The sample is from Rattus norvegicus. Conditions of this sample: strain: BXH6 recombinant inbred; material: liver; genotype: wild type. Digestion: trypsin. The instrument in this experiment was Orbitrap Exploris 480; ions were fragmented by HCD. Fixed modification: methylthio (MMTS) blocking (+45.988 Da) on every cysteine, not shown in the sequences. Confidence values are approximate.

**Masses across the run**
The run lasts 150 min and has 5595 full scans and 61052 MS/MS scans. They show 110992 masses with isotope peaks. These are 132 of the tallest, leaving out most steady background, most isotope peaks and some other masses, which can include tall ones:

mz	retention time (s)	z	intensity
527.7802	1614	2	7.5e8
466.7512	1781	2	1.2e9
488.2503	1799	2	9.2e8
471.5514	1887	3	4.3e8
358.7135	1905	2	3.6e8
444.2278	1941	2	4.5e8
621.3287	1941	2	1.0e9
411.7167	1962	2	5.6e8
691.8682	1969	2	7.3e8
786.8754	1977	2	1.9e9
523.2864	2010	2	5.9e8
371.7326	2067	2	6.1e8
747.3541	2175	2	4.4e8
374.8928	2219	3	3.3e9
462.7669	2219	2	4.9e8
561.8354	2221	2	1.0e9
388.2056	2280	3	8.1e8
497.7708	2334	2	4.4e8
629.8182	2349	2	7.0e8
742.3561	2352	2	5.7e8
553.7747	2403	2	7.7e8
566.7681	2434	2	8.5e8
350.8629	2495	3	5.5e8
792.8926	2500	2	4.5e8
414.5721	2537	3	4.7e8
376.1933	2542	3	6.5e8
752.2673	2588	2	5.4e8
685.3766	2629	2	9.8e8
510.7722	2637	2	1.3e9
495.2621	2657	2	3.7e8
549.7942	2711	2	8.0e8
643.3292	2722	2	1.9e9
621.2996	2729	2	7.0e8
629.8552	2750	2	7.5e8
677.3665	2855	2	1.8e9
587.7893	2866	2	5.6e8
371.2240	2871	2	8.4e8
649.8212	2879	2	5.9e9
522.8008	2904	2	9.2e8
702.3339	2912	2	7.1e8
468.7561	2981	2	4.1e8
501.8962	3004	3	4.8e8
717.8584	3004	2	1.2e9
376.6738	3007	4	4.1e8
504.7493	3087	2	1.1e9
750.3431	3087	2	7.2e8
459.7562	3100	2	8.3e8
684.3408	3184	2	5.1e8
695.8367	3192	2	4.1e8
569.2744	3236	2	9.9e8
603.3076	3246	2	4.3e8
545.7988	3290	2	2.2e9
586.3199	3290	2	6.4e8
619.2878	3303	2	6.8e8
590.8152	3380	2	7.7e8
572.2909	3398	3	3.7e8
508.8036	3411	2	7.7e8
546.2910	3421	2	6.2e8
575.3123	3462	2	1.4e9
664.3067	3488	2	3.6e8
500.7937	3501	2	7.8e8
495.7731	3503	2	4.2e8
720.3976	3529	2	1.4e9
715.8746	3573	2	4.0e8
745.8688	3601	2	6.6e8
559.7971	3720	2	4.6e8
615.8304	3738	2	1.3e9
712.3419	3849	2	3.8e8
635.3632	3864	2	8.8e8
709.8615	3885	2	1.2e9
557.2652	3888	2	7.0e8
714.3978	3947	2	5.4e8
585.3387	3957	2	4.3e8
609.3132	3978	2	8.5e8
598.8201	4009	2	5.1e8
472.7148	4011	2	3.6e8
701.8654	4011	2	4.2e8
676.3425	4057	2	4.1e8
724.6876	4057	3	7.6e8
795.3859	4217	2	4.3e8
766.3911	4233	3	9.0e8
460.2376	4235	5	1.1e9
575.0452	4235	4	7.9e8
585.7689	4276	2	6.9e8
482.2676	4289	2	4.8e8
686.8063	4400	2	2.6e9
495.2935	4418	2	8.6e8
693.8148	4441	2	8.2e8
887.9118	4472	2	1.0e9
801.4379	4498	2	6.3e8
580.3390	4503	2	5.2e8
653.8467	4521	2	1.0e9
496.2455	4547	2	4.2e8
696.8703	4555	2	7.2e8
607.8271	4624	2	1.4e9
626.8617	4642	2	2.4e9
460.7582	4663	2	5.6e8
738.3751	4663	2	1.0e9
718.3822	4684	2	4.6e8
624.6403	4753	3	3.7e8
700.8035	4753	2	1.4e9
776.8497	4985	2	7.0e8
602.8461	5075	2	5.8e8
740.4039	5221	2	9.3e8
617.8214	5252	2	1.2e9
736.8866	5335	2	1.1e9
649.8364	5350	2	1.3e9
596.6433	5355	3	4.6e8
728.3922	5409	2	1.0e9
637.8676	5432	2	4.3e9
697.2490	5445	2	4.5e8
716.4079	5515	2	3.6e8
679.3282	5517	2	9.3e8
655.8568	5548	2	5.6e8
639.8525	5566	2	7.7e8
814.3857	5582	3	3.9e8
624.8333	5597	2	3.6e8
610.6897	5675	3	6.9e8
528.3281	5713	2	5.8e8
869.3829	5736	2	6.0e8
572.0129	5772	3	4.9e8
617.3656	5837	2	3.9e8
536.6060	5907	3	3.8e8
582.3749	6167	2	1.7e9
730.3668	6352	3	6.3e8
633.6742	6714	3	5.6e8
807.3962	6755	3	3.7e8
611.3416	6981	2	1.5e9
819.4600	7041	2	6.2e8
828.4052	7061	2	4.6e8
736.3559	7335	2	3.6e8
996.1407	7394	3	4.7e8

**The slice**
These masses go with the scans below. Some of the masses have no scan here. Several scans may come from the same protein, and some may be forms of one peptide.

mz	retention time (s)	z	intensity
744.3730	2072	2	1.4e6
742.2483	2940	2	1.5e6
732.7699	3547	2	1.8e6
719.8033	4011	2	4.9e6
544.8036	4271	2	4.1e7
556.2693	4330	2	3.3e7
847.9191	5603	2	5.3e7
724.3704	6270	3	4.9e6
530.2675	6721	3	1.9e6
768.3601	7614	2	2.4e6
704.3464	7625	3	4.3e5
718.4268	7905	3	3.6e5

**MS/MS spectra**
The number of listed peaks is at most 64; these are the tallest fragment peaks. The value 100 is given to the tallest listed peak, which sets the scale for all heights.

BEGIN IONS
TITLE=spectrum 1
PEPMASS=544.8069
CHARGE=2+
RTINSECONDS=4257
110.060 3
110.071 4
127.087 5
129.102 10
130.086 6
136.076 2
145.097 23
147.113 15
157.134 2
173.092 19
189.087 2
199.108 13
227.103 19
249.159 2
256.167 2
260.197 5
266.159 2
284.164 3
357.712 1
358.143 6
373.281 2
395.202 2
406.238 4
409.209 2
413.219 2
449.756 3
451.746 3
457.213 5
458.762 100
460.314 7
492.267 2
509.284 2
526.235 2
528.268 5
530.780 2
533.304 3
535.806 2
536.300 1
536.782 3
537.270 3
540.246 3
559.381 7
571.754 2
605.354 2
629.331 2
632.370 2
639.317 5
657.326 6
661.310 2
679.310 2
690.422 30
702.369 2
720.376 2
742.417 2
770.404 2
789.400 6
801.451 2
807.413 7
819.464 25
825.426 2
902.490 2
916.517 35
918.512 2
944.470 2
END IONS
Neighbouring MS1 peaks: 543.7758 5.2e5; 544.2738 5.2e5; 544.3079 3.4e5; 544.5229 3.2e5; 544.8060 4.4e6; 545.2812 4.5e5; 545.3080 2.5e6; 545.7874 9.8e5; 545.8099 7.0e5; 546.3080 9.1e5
Best match: ATPEMVSLLK
Estimated probability: 99%
Peaks accounted for:
147.113 → y1 +K
260.197 → y2 +L
373.281 → y3 +L
460.314 → y4 +S
559.381 → y5 +V
690.422 → y6 +M
819.464 → y7 +E
916.517 → y8 +P
458.762 → y8 2+
509.284 → y9 2+ +T
173.092 → b2 +AT
129.102 → y1-H2O
130.086 → y1-NH3
801.451 → y7-H2O
449.756 → y8-H2O 2+
145.097 → a2
199.108 → internal TP
227.103 → internal PE
358.143 → internal PEM
457.213 → internal PEMV
657.326 → internal PEMVSL

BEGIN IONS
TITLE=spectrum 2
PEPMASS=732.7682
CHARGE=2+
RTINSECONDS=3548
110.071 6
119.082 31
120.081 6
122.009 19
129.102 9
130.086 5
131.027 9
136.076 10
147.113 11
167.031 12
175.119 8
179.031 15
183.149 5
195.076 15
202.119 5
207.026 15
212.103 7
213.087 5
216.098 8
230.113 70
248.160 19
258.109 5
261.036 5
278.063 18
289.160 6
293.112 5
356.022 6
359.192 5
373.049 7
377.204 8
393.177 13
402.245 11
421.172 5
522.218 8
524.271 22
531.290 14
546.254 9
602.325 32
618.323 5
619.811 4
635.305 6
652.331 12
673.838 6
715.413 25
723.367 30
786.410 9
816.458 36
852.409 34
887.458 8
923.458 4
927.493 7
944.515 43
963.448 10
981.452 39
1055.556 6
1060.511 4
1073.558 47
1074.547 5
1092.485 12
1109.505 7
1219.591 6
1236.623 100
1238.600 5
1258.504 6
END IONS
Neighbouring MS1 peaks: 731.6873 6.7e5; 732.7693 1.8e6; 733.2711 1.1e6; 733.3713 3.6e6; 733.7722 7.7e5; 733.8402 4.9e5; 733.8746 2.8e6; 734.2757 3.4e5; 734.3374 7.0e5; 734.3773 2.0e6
Best match: GCCQEEAQFETK
Estimated probability: 99%
Peaks accounted for:
147.113 → y1 +K
248.160 → y2 +T
377.204 → y3 +E
524.271 → y4 +F
652.331 → y5 +Q
723.367 → y6 +A
852.409 → y7 +E
981.452 → y8 +E
1109.505 → y9 +Q
1258.504 → y10 +C
207.026 → b2 +GC
356.022 → b3 +C
129.102 → y1-H2O
130.086 → y1-NH3
359.192 → y3-H2O
635.305 → y5-NH3
963.448 → y8-H2O
1092.485 → y9-NH3
546.254 → y9-H2O 2+
179.031 → a2
120.081 → immonium F
Apparently also in the isolation window: TQYEQTLAELNR/2 at m/z 733.37, with y1 175.119, b2 230.113, y2 289.160, b3 393.177, y3 402.245, b4 522.218, y4 531.290, y5 602.325, y6 715.413, y7 816.458, y8 944.515, y9 1073.558, y10 1236.623

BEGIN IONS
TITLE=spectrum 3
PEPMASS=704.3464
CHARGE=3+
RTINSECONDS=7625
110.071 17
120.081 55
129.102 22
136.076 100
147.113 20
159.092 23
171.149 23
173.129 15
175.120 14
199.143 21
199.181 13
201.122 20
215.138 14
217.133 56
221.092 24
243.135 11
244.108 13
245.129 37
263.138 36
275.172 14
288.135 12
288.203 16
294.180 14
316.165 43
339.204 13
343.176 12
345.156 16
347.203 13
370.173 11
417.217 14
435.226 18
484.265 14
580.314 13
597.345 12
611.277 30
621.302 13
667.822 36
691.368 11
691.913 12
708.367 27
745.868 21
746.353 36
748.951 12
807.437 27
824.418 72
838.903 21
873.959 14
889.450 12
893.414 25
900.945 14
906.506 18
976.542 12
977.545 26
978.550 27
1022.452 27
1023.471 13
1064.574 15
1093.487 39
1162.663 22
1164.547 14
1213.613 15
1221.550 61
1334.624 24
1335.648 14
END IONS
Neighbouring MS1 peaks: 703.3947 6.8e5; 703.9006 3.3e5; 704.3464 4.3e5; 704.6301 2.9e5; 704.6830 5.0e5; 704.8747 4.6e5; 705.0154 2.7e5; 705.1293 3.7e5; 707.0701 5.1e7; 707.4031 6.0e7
Best match: YGITWGVLGAAEFCLHTAR
Estimated probability: 99%
Peaks accounted for:
175.120 → y1 +R
347.203 → y3 +TA
484.265 → y4 +H
597.345 → y5 +L
746.353 → y6 +C
893.414 → y7 +F
1022.452 → y8 +E
1093.487 → y9 +A
1164.547 → y10 +A
1221.550 → y11 +G
611.277 → y11 2+
1334.624 → y12 +L
667.822 → y12 2+
745.868 → y14 2+ +GV
838.903 → y15 2+ +W
221.092 → b2 +YG
435.226 → b4 +IT
621.302 → b5 +W
580.314 → y5-NH3
316.165 → b3-H2O
417.217 → b4-H2O
215.138 → internal IT
244.108 → internal WG
288.135 → internal TW
343.176 → internal WGV
345.156 → internal TWG
110.071 → immonium H
120.081 → immonium F
136.076 → immonium Y
159.092 → immonium W

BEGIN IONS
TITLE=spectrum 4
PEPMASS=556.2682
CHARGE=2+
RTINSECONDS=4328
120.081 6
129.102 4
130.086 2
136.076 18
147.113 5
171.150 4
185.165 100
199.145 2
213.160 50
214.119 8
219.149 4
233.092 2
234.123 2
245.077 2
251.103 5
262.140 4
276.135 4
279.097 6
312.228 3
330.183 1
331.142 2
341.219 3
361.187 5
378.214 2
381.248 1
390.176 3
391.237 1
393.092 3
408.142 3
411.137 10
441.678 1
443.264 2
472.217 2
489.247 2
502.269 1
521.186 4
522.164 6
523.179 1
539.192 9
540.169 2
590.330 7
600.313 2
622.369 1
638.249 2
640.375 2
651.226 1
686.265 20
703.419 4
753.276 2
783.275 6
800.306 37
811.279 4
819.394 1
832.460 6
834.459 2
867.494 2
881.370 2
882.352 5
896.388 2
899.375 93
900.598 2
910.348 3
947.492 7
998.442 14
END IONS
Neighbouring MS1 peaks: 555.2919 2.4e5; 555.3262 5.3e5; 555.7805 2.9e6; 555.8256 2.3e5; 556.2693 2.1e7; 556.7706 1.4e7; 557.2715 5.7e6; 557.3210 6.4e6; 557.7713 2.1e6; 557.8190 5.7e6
Best match: LVVNFQCDK
Estimated probability: 99%
Peaks accounted for:
147.113 → y1 +K
262.140 → y2 +D
411.137 → y3 +C
539.192 → y4 +Q
686.265 → y5 +F
800.306 → y6 +N
899.375 → y7 +V
998.442 → y8 +V
213.160 → b2 +LV
312.228 → b3 +V
129.102 → y1-H2O
130.086 → y1-NH3
521.186 → y4-H2O
522.164 → y4-NH3
783.275 → y6-NH3
881.370 → y7-H2O
882.352 → y7-NH3
441.678 → y7-NH3 2+
185.165 → a2
171.150 → internal VV-CO
199.145 → internal VV
214.119 → internal VN
276.135 → internal FQ
361.187 → internal VNF
390.176 → internal NFQ
393.092 → internal QCD
489.247 → internal VNFQ
120.081 → immonium F

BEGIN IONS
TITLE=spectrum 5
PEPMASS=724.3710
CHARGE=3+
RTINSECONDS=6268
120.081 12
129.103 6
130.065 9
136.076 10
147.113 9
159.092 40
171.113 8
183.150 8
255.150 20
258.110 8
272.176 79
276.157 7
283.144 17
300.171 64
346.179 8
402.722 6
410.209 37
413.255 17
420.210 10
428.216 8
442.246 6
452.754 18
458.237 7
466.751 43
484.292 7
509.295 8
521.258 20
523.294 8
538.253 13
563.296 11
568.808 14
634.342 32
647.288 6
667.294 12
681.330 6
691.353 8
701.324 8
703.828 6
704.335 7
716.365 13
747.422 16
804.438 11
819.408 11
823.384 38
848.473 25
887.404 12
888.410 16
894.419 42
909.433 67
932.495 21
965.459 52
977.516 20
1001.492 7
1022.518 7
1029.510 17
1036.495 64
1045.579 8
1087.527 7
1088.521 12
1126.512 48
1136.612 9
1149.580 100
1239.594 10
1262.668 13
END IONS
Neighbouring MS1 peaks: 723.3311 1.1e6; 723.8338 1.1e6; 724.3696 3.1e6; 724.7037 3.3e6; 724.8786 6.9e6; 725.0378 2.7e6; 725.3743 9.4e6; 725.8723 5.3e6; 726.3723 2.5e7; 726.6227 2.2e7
Best match: IPQSHIQQICETILTSGEK
Estimated probability: 98%
Peaks accounted for:
147.113 → y1 +K
276.157 → y2 +E
420.210 → y4 +SG
521.258 → y5 +T
634.342 → y6 +L
747.422 → y7 +I
848.473 → y8 +T
977.516 → y9 +E
1126.512 → y10 +C
1239.594 → y11 +I
1029.510 → y18 2+
563.296 → b5
804.438 → b7 +IQ
402.722 → b7 2+
932.495 → b8 +Q
466.751 → b8 2+
1045.579 → b9 +I
523.294 → b9 2+
129.103 → y1-H2O
458.237 → b8-NH3 2+
703.828 → b12-H2O 2+
183.150 → a2
691.353 → internal PQSHIQ
704.335 → b12-H2O 2+ M+1
Apparently also in the isolation window: WLLAAAGVEFDEK/2 at m/z 724.88, with b2 300.171, b3 413.255, b4 484.292, y4 538.253, y5 667.294, y7 823.384, y8 894.419, y9 965.459, y10 1036.495, y11 1149.580, y12 1262.668

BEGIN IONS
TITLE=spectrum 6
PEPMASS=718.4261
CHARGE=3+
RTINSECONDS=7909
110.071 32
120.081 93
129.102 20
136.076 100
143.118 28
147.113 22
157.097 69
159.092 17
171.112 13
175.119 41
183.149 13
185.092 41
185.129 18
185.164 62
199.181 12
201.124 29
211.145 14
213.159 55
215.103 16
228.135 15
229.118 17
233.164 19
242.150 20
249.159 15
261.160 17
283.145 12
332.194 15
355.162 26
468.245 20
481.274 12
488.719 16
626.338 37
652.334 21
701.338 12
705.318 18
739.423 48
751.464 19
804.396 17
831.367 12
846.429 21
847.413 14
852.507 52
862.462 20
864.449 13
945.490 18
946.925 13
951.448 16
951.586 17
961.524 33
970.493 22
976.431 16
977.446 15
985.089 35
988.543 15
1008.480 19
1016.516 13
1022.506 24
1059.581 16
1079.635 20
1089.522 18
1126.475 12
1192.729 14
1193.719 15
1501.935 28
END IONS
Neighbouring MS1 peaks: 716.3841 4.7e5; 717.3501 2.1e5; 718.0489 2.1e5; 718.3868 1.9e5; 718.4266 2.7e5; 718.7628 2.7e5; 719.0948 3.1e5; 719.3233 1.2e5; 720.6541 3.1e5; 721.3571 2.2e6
Best match: SPPEQLPIVLQVLLSQVHR
Estimated probability: 99%
Peaks accounted for:
175.119 → y1 +R
626.338 → y5
739.423 → y6 +L
852.507 → y7 +L
951.586 → y8 +V
1079.635 → y9 +Q
1192.729 → y10 +L
1501.935 → y13 +PIV
751.464 → y13 2+
985.089 → y17 2+
185.092 → b2 +SP
652.334 → b6
862.462 → b8 +PI
961.524 → b9 +V
157.097 → a2
355.162 → internal PEQ
468.245 → internal PEQL
110.071 → immonium H

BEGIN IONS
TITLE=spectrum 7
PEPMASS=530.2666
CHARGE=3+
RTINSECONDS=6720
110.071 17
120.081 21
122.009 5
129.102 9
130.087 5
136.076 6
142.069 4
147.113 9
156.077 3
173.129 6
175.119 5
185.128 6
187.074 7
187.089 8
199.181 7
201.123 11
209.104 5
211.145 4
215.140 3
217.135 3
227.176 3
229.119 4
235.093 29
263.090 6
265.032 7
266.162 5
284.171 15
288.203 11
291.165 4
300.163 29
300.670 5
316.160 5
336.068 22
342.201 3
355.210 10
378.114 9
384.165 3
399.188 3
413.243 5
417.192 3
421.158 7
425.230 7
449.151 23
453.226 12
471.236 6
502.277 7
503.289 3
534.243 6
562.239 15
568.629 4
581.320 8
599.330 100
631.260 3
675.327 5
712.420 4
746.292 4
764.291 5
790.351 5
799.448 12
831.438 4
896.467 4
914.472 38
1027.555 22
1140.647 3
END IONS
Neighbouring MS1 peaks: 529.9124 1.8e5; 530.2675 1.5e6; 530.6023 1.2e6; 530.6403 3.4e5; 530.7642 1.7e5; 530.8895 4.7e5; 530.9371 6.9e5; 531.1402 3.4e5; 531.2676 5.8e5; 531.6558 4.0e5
Best match: LCDALIDSIPFAHK
Estimated probability: 99%
Peaks accounted for:
147.113 → y1 +K
284.171 → y2 +H
355.210 → y3 +A
502.277 → y4 +F
599.330 → y5 +P
300.163 → y5 2+
712.420 → y6 +I
799.448 → y7 +S
914.472 → y8 +D
1027.555 → y9 +I
1140.647 → y10 +L
263.090 → b2 +LC
378.114 → b3 +D
449.151 → b4 +A
562.239 → b5 +L
675.327 → b6 +I
790.351 → b7 +D
129.102 → y1-H2O
130.087 → y1-NH3
266.162 → y2-H2O
896.467 → y8-H2O
235.093 → a2
421.158 → a4
534.243 → a5
173.129 → internal SI-CO
185.128 → internal AL
199.181 → internal LI-CO
201.123 → internal SI
209.104 → internal AH
211.145 → internal IP
227.176 → internal LI
229.119 → internal ID
265.032 → internal CD
336.068 → internal CDA
342.201 → internal LID
413.243 → internal DALI
453.226 → internal PFAH
110.071 → immonium H
120.081 → immonium F

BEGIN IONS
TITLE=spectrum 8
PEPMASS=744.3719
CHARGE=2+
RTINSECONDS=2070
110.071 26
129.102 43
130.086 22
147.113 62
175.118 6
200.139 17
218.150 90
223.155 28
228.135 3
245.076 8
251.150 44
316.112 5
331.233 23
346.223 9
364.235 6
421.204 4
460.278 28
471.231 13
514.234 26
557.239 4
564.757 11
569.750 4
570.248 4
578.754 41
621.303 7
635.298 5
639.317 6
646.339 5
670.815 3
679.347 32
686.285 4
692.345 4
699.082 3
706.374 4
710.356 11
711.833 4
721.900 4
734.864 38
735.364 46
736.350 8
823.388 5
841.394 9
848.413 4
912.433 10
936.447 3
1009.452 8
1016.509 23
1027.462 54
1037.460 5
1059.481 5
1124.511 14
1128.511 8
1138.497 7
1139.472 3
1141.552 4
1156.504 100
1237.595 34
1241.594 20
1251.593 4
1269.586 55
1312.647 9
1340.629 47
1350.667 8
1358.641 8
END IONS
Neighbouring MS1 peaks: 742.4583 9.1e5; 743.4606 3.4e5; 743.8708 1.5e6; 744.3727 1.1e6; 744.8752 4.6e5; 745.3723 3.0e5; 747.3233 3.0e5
Best match: HLLSTDDQGLSSSK
Estimated probability: 90%
Peaks accounted for:
147.113 → y1 +K
706.374 → y7
1037.460 → y10 +TDD
1124.511 → y11 +S
1237.595 → y12 +L
1350.667 → y13 +L
251.150 → b2 +HL
364.235 → b3 +L
129.102 → y1-H2O
130.086 → y1-NH3
346.223 → b3-H2O
223.155 → a2
735.364 → prec-H2O 2+
110.071 → immonium H

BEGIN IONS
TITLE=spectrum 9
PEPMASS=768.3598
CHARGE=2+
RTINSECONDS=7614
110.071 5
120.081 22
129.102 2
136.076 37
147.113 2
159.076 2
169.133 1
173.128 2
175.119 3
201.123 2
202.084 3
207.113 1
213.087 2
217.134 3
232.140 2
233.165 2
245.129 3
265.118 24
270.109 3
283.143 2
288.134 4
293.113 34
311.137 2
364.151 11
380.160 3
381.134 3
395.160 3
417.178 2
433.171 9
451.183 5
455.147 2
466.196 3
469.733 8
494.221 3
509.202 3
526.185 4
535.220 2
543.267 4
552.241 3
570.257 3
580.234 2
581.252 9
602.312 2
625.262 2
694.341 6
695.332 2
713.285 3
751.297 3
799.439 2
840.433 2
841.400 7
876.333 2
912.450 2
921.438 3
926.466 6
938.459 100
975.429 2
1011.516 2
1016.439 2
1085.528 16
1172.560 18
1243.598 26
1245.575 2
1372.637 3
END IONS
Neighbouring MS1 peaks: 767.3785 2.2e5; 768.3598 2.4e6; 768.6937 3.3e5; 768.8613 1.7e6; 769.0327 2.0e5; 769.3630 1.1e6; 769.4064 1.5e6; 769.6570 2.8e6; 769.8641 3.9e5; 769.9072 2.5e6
Best match: YEASFPFLSLCGR
Estimated probability: 99%
Peaks accounted for:
175.119 → y1 +R
232.140 → y2 +G
381.134 → y3 +C
494.221 → y4 +L
581.252 → y5 +S
694.341 → y6 +L
841.400 → y7 +F
938.459 → y8 +P
469.733 → y8 2+
1085.528 → y9 +F
543.267 → y9 2+
1172.560 → y10 +S
1243.598 → y11 +A
1372.637 → y12 +E
293.113 → b2 +YE
364.151 → b3 +A
451.183 → b4 +S
921.438 → y8-NH3
433.171 → b4-H2O
580.234 → b5-H2O
265.118 → a2
159.076 → internal AS
173.128 → internal LS-CO
201.123 → internal LS
217.134 → internal FP-CO
245.129 → internal FP
120.081 → immonium F
136.076 → immonium Y

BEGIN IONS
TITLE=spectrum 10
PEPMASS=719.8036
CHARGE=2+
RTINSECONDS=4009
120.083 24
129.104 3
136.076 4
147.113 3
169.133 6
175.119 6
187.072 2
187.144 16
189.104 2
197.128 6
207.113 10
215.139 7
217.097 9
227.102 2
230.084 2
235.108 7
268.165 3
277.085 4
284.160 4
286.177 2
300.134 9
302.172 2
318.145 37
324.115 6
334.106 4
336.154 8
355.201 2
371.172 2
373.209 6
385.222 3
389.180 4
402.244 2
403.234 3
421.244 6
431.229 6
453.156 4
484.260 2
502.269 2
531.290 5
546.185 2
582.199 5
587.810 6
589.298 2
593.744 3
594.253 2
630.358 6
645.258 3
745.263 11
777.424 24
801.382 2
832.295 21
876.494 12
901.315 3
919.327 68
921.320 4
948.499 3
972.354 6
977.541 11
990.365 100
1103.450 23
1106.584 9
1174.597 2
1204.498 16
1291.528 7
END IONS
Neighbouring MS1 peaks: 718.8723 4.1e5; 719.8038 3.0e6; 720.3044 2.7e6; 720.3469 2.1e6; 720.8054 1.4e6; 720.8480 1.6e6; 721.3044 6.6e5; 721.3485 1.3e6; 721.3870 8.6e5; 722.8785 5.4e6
Best match: FSTIASSYEECR
Estimated probability: 99%
Peaks accounted for:
175.119 → y1 +R
324.115 → y2 +C
453.156 → y3 +E
582.199 → y4 +E
745.263 → y5 +Y
832.295 → y6 +S
919.327 → y7 +S
990.365 → y8 +A
1103.450 → y9 +I
1204.498 → y10 +T
1291.528 → y11 +S
235.108 → b2 +FS
336.154 → b3 +T
901.315 → y7-H2O
972.354 → y8-H2O
593.744 → y10-H2O 2+
217.097 → b2-H2O
318.145 → b3-H2O
431.229 → b4-H2O
502.269 → b5-H2O
589.298 → b6-H2O
207.113 → a2
187.144 → internal TI-CO
197.128 → internal TI-H2O
215.139 → internal TI
268.165 → internal TIA-H2O
284.160 → internal STI-H2O
286.177 → internal TIA
302.172 → internal STI
373.209 → internal STIA
120.083 → immonium F
136.076 → immonium Y

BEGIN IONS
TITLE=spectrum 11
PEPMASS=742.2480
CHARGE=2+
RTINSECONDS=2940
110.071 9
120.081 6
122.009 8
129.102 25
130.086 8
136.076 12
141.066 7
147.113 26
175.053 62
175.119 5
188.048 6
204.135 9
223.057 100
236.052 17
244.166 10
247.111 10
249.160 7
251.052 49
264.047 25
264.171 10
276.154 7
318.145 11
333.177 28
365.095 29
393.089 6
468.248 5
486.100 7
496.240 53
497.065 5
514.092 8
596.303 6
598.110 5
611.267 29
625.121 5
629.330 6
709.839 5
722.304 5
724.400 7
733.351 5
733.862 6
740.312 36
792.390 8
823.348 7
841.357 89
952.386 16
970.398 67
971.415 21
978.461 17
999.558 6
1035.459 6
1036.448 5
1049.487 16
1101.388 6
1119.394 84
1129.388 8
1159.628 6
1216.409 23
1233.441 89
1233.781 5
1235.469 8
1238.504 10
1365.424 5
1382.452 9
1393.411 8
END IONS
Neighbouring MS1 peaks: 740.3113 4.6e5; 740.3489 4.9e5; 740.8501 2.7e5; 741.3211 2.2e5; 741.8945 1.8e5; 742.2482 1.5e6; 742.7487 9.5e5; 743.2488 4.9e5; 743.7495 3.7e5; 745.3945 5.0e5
Best match: TCNCETEDYGEK
Estimated probability: 99%
Peaks accounted for:
147.113 → y1 +K
276.154 → y2 +E
333.177 → y3 +G
496.240 → y4 +Y
611.267 → y5 +D
740.312 → y6 +E
841.357 → y7 +T
970.398 → y8 +E
1119.394 → y9 +C
1233.441 → y10 +N
251.052 → b2 +TC
365.095 → b3 +N
514.092 → b4 +C
129.102 → y1-H2O
130.086 → y1-NH3
722.304 → y6-H2O
823.348 → y7-H2O
952.386 → y8-H2O
1101.388 → y9-H2O
1216.409 → y10-NH3
497.065 → b4-NH3
625.121 → b5-H2O
223.057 → a2
486.100 → a4
236.052 → internal CN-CO
264.047 → internal CN
393.089 → internal NCE
136.076 → immonium Y

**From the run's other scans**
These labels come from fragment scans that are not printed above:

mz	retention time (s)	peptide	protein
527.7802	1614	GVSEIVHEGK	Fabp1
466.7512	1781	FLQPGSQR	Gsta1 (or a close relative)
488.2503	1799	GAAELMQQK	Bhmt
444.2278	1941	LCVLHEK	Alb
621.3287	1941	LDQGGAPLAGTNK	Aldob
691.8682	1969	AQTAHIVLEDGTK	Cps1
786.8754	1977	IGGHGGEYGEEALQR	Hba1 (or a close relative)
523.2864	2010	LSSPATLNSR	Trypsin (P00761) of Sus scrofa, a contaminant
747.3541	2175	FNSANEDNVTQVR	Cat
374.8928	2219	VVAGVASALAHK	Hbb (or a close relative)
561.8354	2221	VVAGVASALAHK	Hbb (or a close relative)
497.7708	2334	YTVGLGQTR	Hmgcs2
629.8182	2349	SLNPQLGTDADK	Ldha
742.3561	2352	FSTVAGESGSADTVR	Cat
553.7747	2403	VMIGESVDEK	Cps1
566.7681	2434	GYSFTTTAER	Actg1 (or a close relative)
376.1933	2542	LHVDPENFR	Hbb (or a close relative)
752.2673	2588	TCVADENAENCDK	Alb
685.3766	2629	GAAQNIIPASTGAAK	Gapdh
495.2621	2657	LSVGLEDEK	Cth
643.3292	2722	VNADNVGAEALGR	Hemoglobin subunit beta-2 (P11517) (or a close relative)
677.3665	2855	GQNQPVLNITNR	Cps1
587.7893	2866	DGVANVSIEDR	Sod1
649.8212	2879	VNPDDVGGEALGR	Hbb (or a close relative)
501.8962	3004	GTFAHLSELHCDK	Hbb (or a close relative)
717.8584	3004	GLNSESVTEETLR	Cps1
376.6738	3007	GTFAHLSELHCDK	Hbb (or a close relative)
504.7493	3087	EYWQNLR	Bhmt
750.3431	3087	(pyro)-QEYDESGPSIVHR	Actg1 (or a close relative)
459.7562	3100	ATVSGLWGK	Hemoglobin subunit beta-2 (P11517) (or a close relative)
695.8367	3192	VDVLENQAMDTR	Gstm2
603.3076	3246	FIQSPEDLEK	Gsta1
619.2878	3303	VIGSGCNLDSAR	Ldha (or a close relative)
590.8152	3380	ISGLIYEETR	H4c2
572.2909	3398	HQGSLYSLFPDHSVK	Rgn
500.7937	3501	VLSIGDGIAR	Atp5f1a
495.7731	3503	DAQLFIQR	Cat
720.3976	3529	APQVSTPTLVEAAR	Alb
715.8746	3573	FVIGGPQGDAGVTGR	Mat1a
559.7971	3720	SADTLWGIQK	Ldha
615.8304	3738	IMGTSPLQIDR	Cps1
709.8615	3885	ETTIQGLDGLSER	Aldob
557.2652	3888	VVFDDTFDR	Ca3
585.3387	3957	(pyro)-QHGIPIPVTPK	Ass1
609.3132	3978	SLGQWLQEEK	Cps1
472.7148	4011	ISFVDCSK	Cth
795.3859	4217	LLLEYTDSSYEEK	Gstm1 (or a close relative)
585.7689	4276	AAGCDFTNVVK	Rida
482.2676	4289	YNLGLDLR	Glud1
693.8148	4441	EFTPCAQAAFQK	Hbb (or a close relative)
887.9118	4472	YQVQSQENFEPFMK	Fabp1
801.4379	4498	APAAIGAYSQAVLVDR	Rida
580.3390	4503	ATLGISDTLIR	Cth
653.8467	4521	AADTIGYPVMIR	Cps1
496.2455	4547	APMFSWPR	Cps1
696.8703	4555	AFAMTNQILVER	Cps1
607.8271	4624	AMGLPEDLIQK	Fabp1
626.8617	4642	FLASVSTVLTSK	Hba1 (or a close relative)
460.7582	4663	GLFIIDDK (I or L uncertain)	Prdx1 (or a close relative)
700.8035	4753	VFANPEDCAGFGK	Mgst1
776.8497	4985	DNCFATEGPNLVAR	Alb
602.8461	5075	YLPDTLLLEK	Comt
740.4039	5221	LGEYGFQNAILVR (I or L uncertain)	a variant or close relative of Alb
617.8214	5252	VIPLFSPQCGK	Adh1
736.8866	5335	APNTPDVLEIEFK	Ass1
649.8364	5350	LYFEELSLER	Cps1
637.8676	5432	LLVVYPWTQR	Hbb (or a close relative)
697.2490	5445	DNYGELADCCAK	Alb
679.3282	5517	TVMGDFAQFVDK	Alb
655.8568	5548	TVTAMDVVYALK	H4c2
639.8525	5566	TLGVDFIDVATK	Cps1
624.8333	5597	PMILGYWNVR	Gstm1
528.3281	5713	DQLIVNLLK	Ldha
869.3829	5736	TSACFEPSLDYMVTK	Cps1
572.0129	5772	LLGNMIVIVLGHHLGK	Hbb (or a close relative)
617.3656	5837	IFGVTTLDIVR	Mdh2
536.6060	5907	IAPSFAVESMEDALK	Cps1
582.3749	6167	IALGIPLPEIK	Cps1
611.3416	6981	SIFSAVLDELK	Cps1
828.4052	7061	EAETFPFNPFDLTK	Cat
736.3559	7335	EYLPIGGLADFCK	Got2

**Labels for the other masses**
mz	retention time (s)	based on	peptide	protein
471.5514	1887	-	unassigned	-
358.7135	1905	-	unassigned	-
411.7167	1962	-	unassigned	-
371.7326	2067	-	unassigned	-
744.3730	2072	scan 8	HLLSTDDQGLSSSK	Tut7
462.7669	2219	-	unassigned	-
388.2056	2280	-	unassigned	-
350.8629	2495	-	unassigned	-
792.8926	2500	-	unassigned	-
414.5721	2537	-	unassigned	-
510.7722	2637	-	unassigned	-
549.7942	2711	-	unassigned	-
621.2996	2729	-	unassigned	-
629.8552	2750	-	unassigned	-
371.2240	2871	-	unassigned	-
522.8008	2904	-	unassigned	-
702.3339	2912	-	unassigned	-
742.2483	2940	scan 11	TCNCETEDYGEK	Hnrnpu
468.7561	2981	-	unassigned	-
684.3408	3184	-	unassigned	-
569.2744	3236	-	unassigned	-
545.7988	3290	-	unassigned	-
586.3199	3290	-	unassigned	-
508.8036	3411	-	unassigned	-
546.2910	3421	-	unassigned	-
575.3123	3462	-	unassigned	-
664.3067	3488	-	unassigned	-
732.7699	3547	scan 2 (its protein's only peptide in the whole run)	GCCQEEAQFETK	Selenof (rests on one peptide)
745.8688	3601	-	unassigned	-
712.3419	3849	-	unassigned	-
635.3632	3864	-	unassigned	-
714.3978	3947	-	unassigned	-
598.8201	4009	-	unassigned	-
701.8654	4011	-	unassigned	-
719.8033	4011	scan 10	FSTIASSYEECR	Dpp3
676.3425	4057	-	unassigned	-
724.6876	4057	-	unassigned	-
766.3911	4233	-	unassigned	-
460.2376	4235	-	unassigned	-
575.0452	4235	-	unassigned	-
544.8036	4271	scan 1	ATPEMVSLLK	Gcdh
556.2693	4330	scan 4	LVVNFQCDK	Tgm2
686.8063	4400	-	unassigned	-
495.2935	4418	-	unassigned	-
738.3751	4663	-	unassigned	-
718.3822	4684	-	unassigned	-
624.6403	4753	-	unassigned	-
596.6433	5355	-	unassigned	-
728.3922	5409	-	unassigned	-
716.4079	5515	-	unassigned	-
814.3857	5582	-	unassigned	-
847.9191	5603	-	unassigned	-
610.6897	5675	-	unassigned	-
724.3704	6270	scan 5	IPQSHIQQICETILTSGEK	Lancl1
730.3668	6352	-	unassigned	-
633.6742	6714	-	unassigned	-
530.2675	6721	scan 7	LCDALIDSIPFAHK	Tut7
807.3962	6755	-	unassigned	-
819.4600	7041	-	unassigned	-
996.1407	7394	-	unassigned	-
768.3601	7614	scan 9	YEASFPFLSLCGR	UPF0598 protein C8orf82 homolog (Q642A4)
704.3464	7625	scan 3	YGITWGVLGAAEFCLHTAR	Gcdh
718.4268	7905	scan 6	SPPEQLPIVLQVLLSQVHR	Rptor

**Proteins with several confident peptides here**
- Scans 1 and 3: 2 peptides of Glutaryl-CoA dehydrogenase, mitochondrial (Gcdh, A6IY64). These scans cover residues 304-322 and 371-380 of its 447 residues.
- Scans 7 and 8: 2 peptides of RNA uridylyltransferase (Tut7, A0A8I6GE00). These scans cover residues 248-261 and 758-771 of its 1539 residues.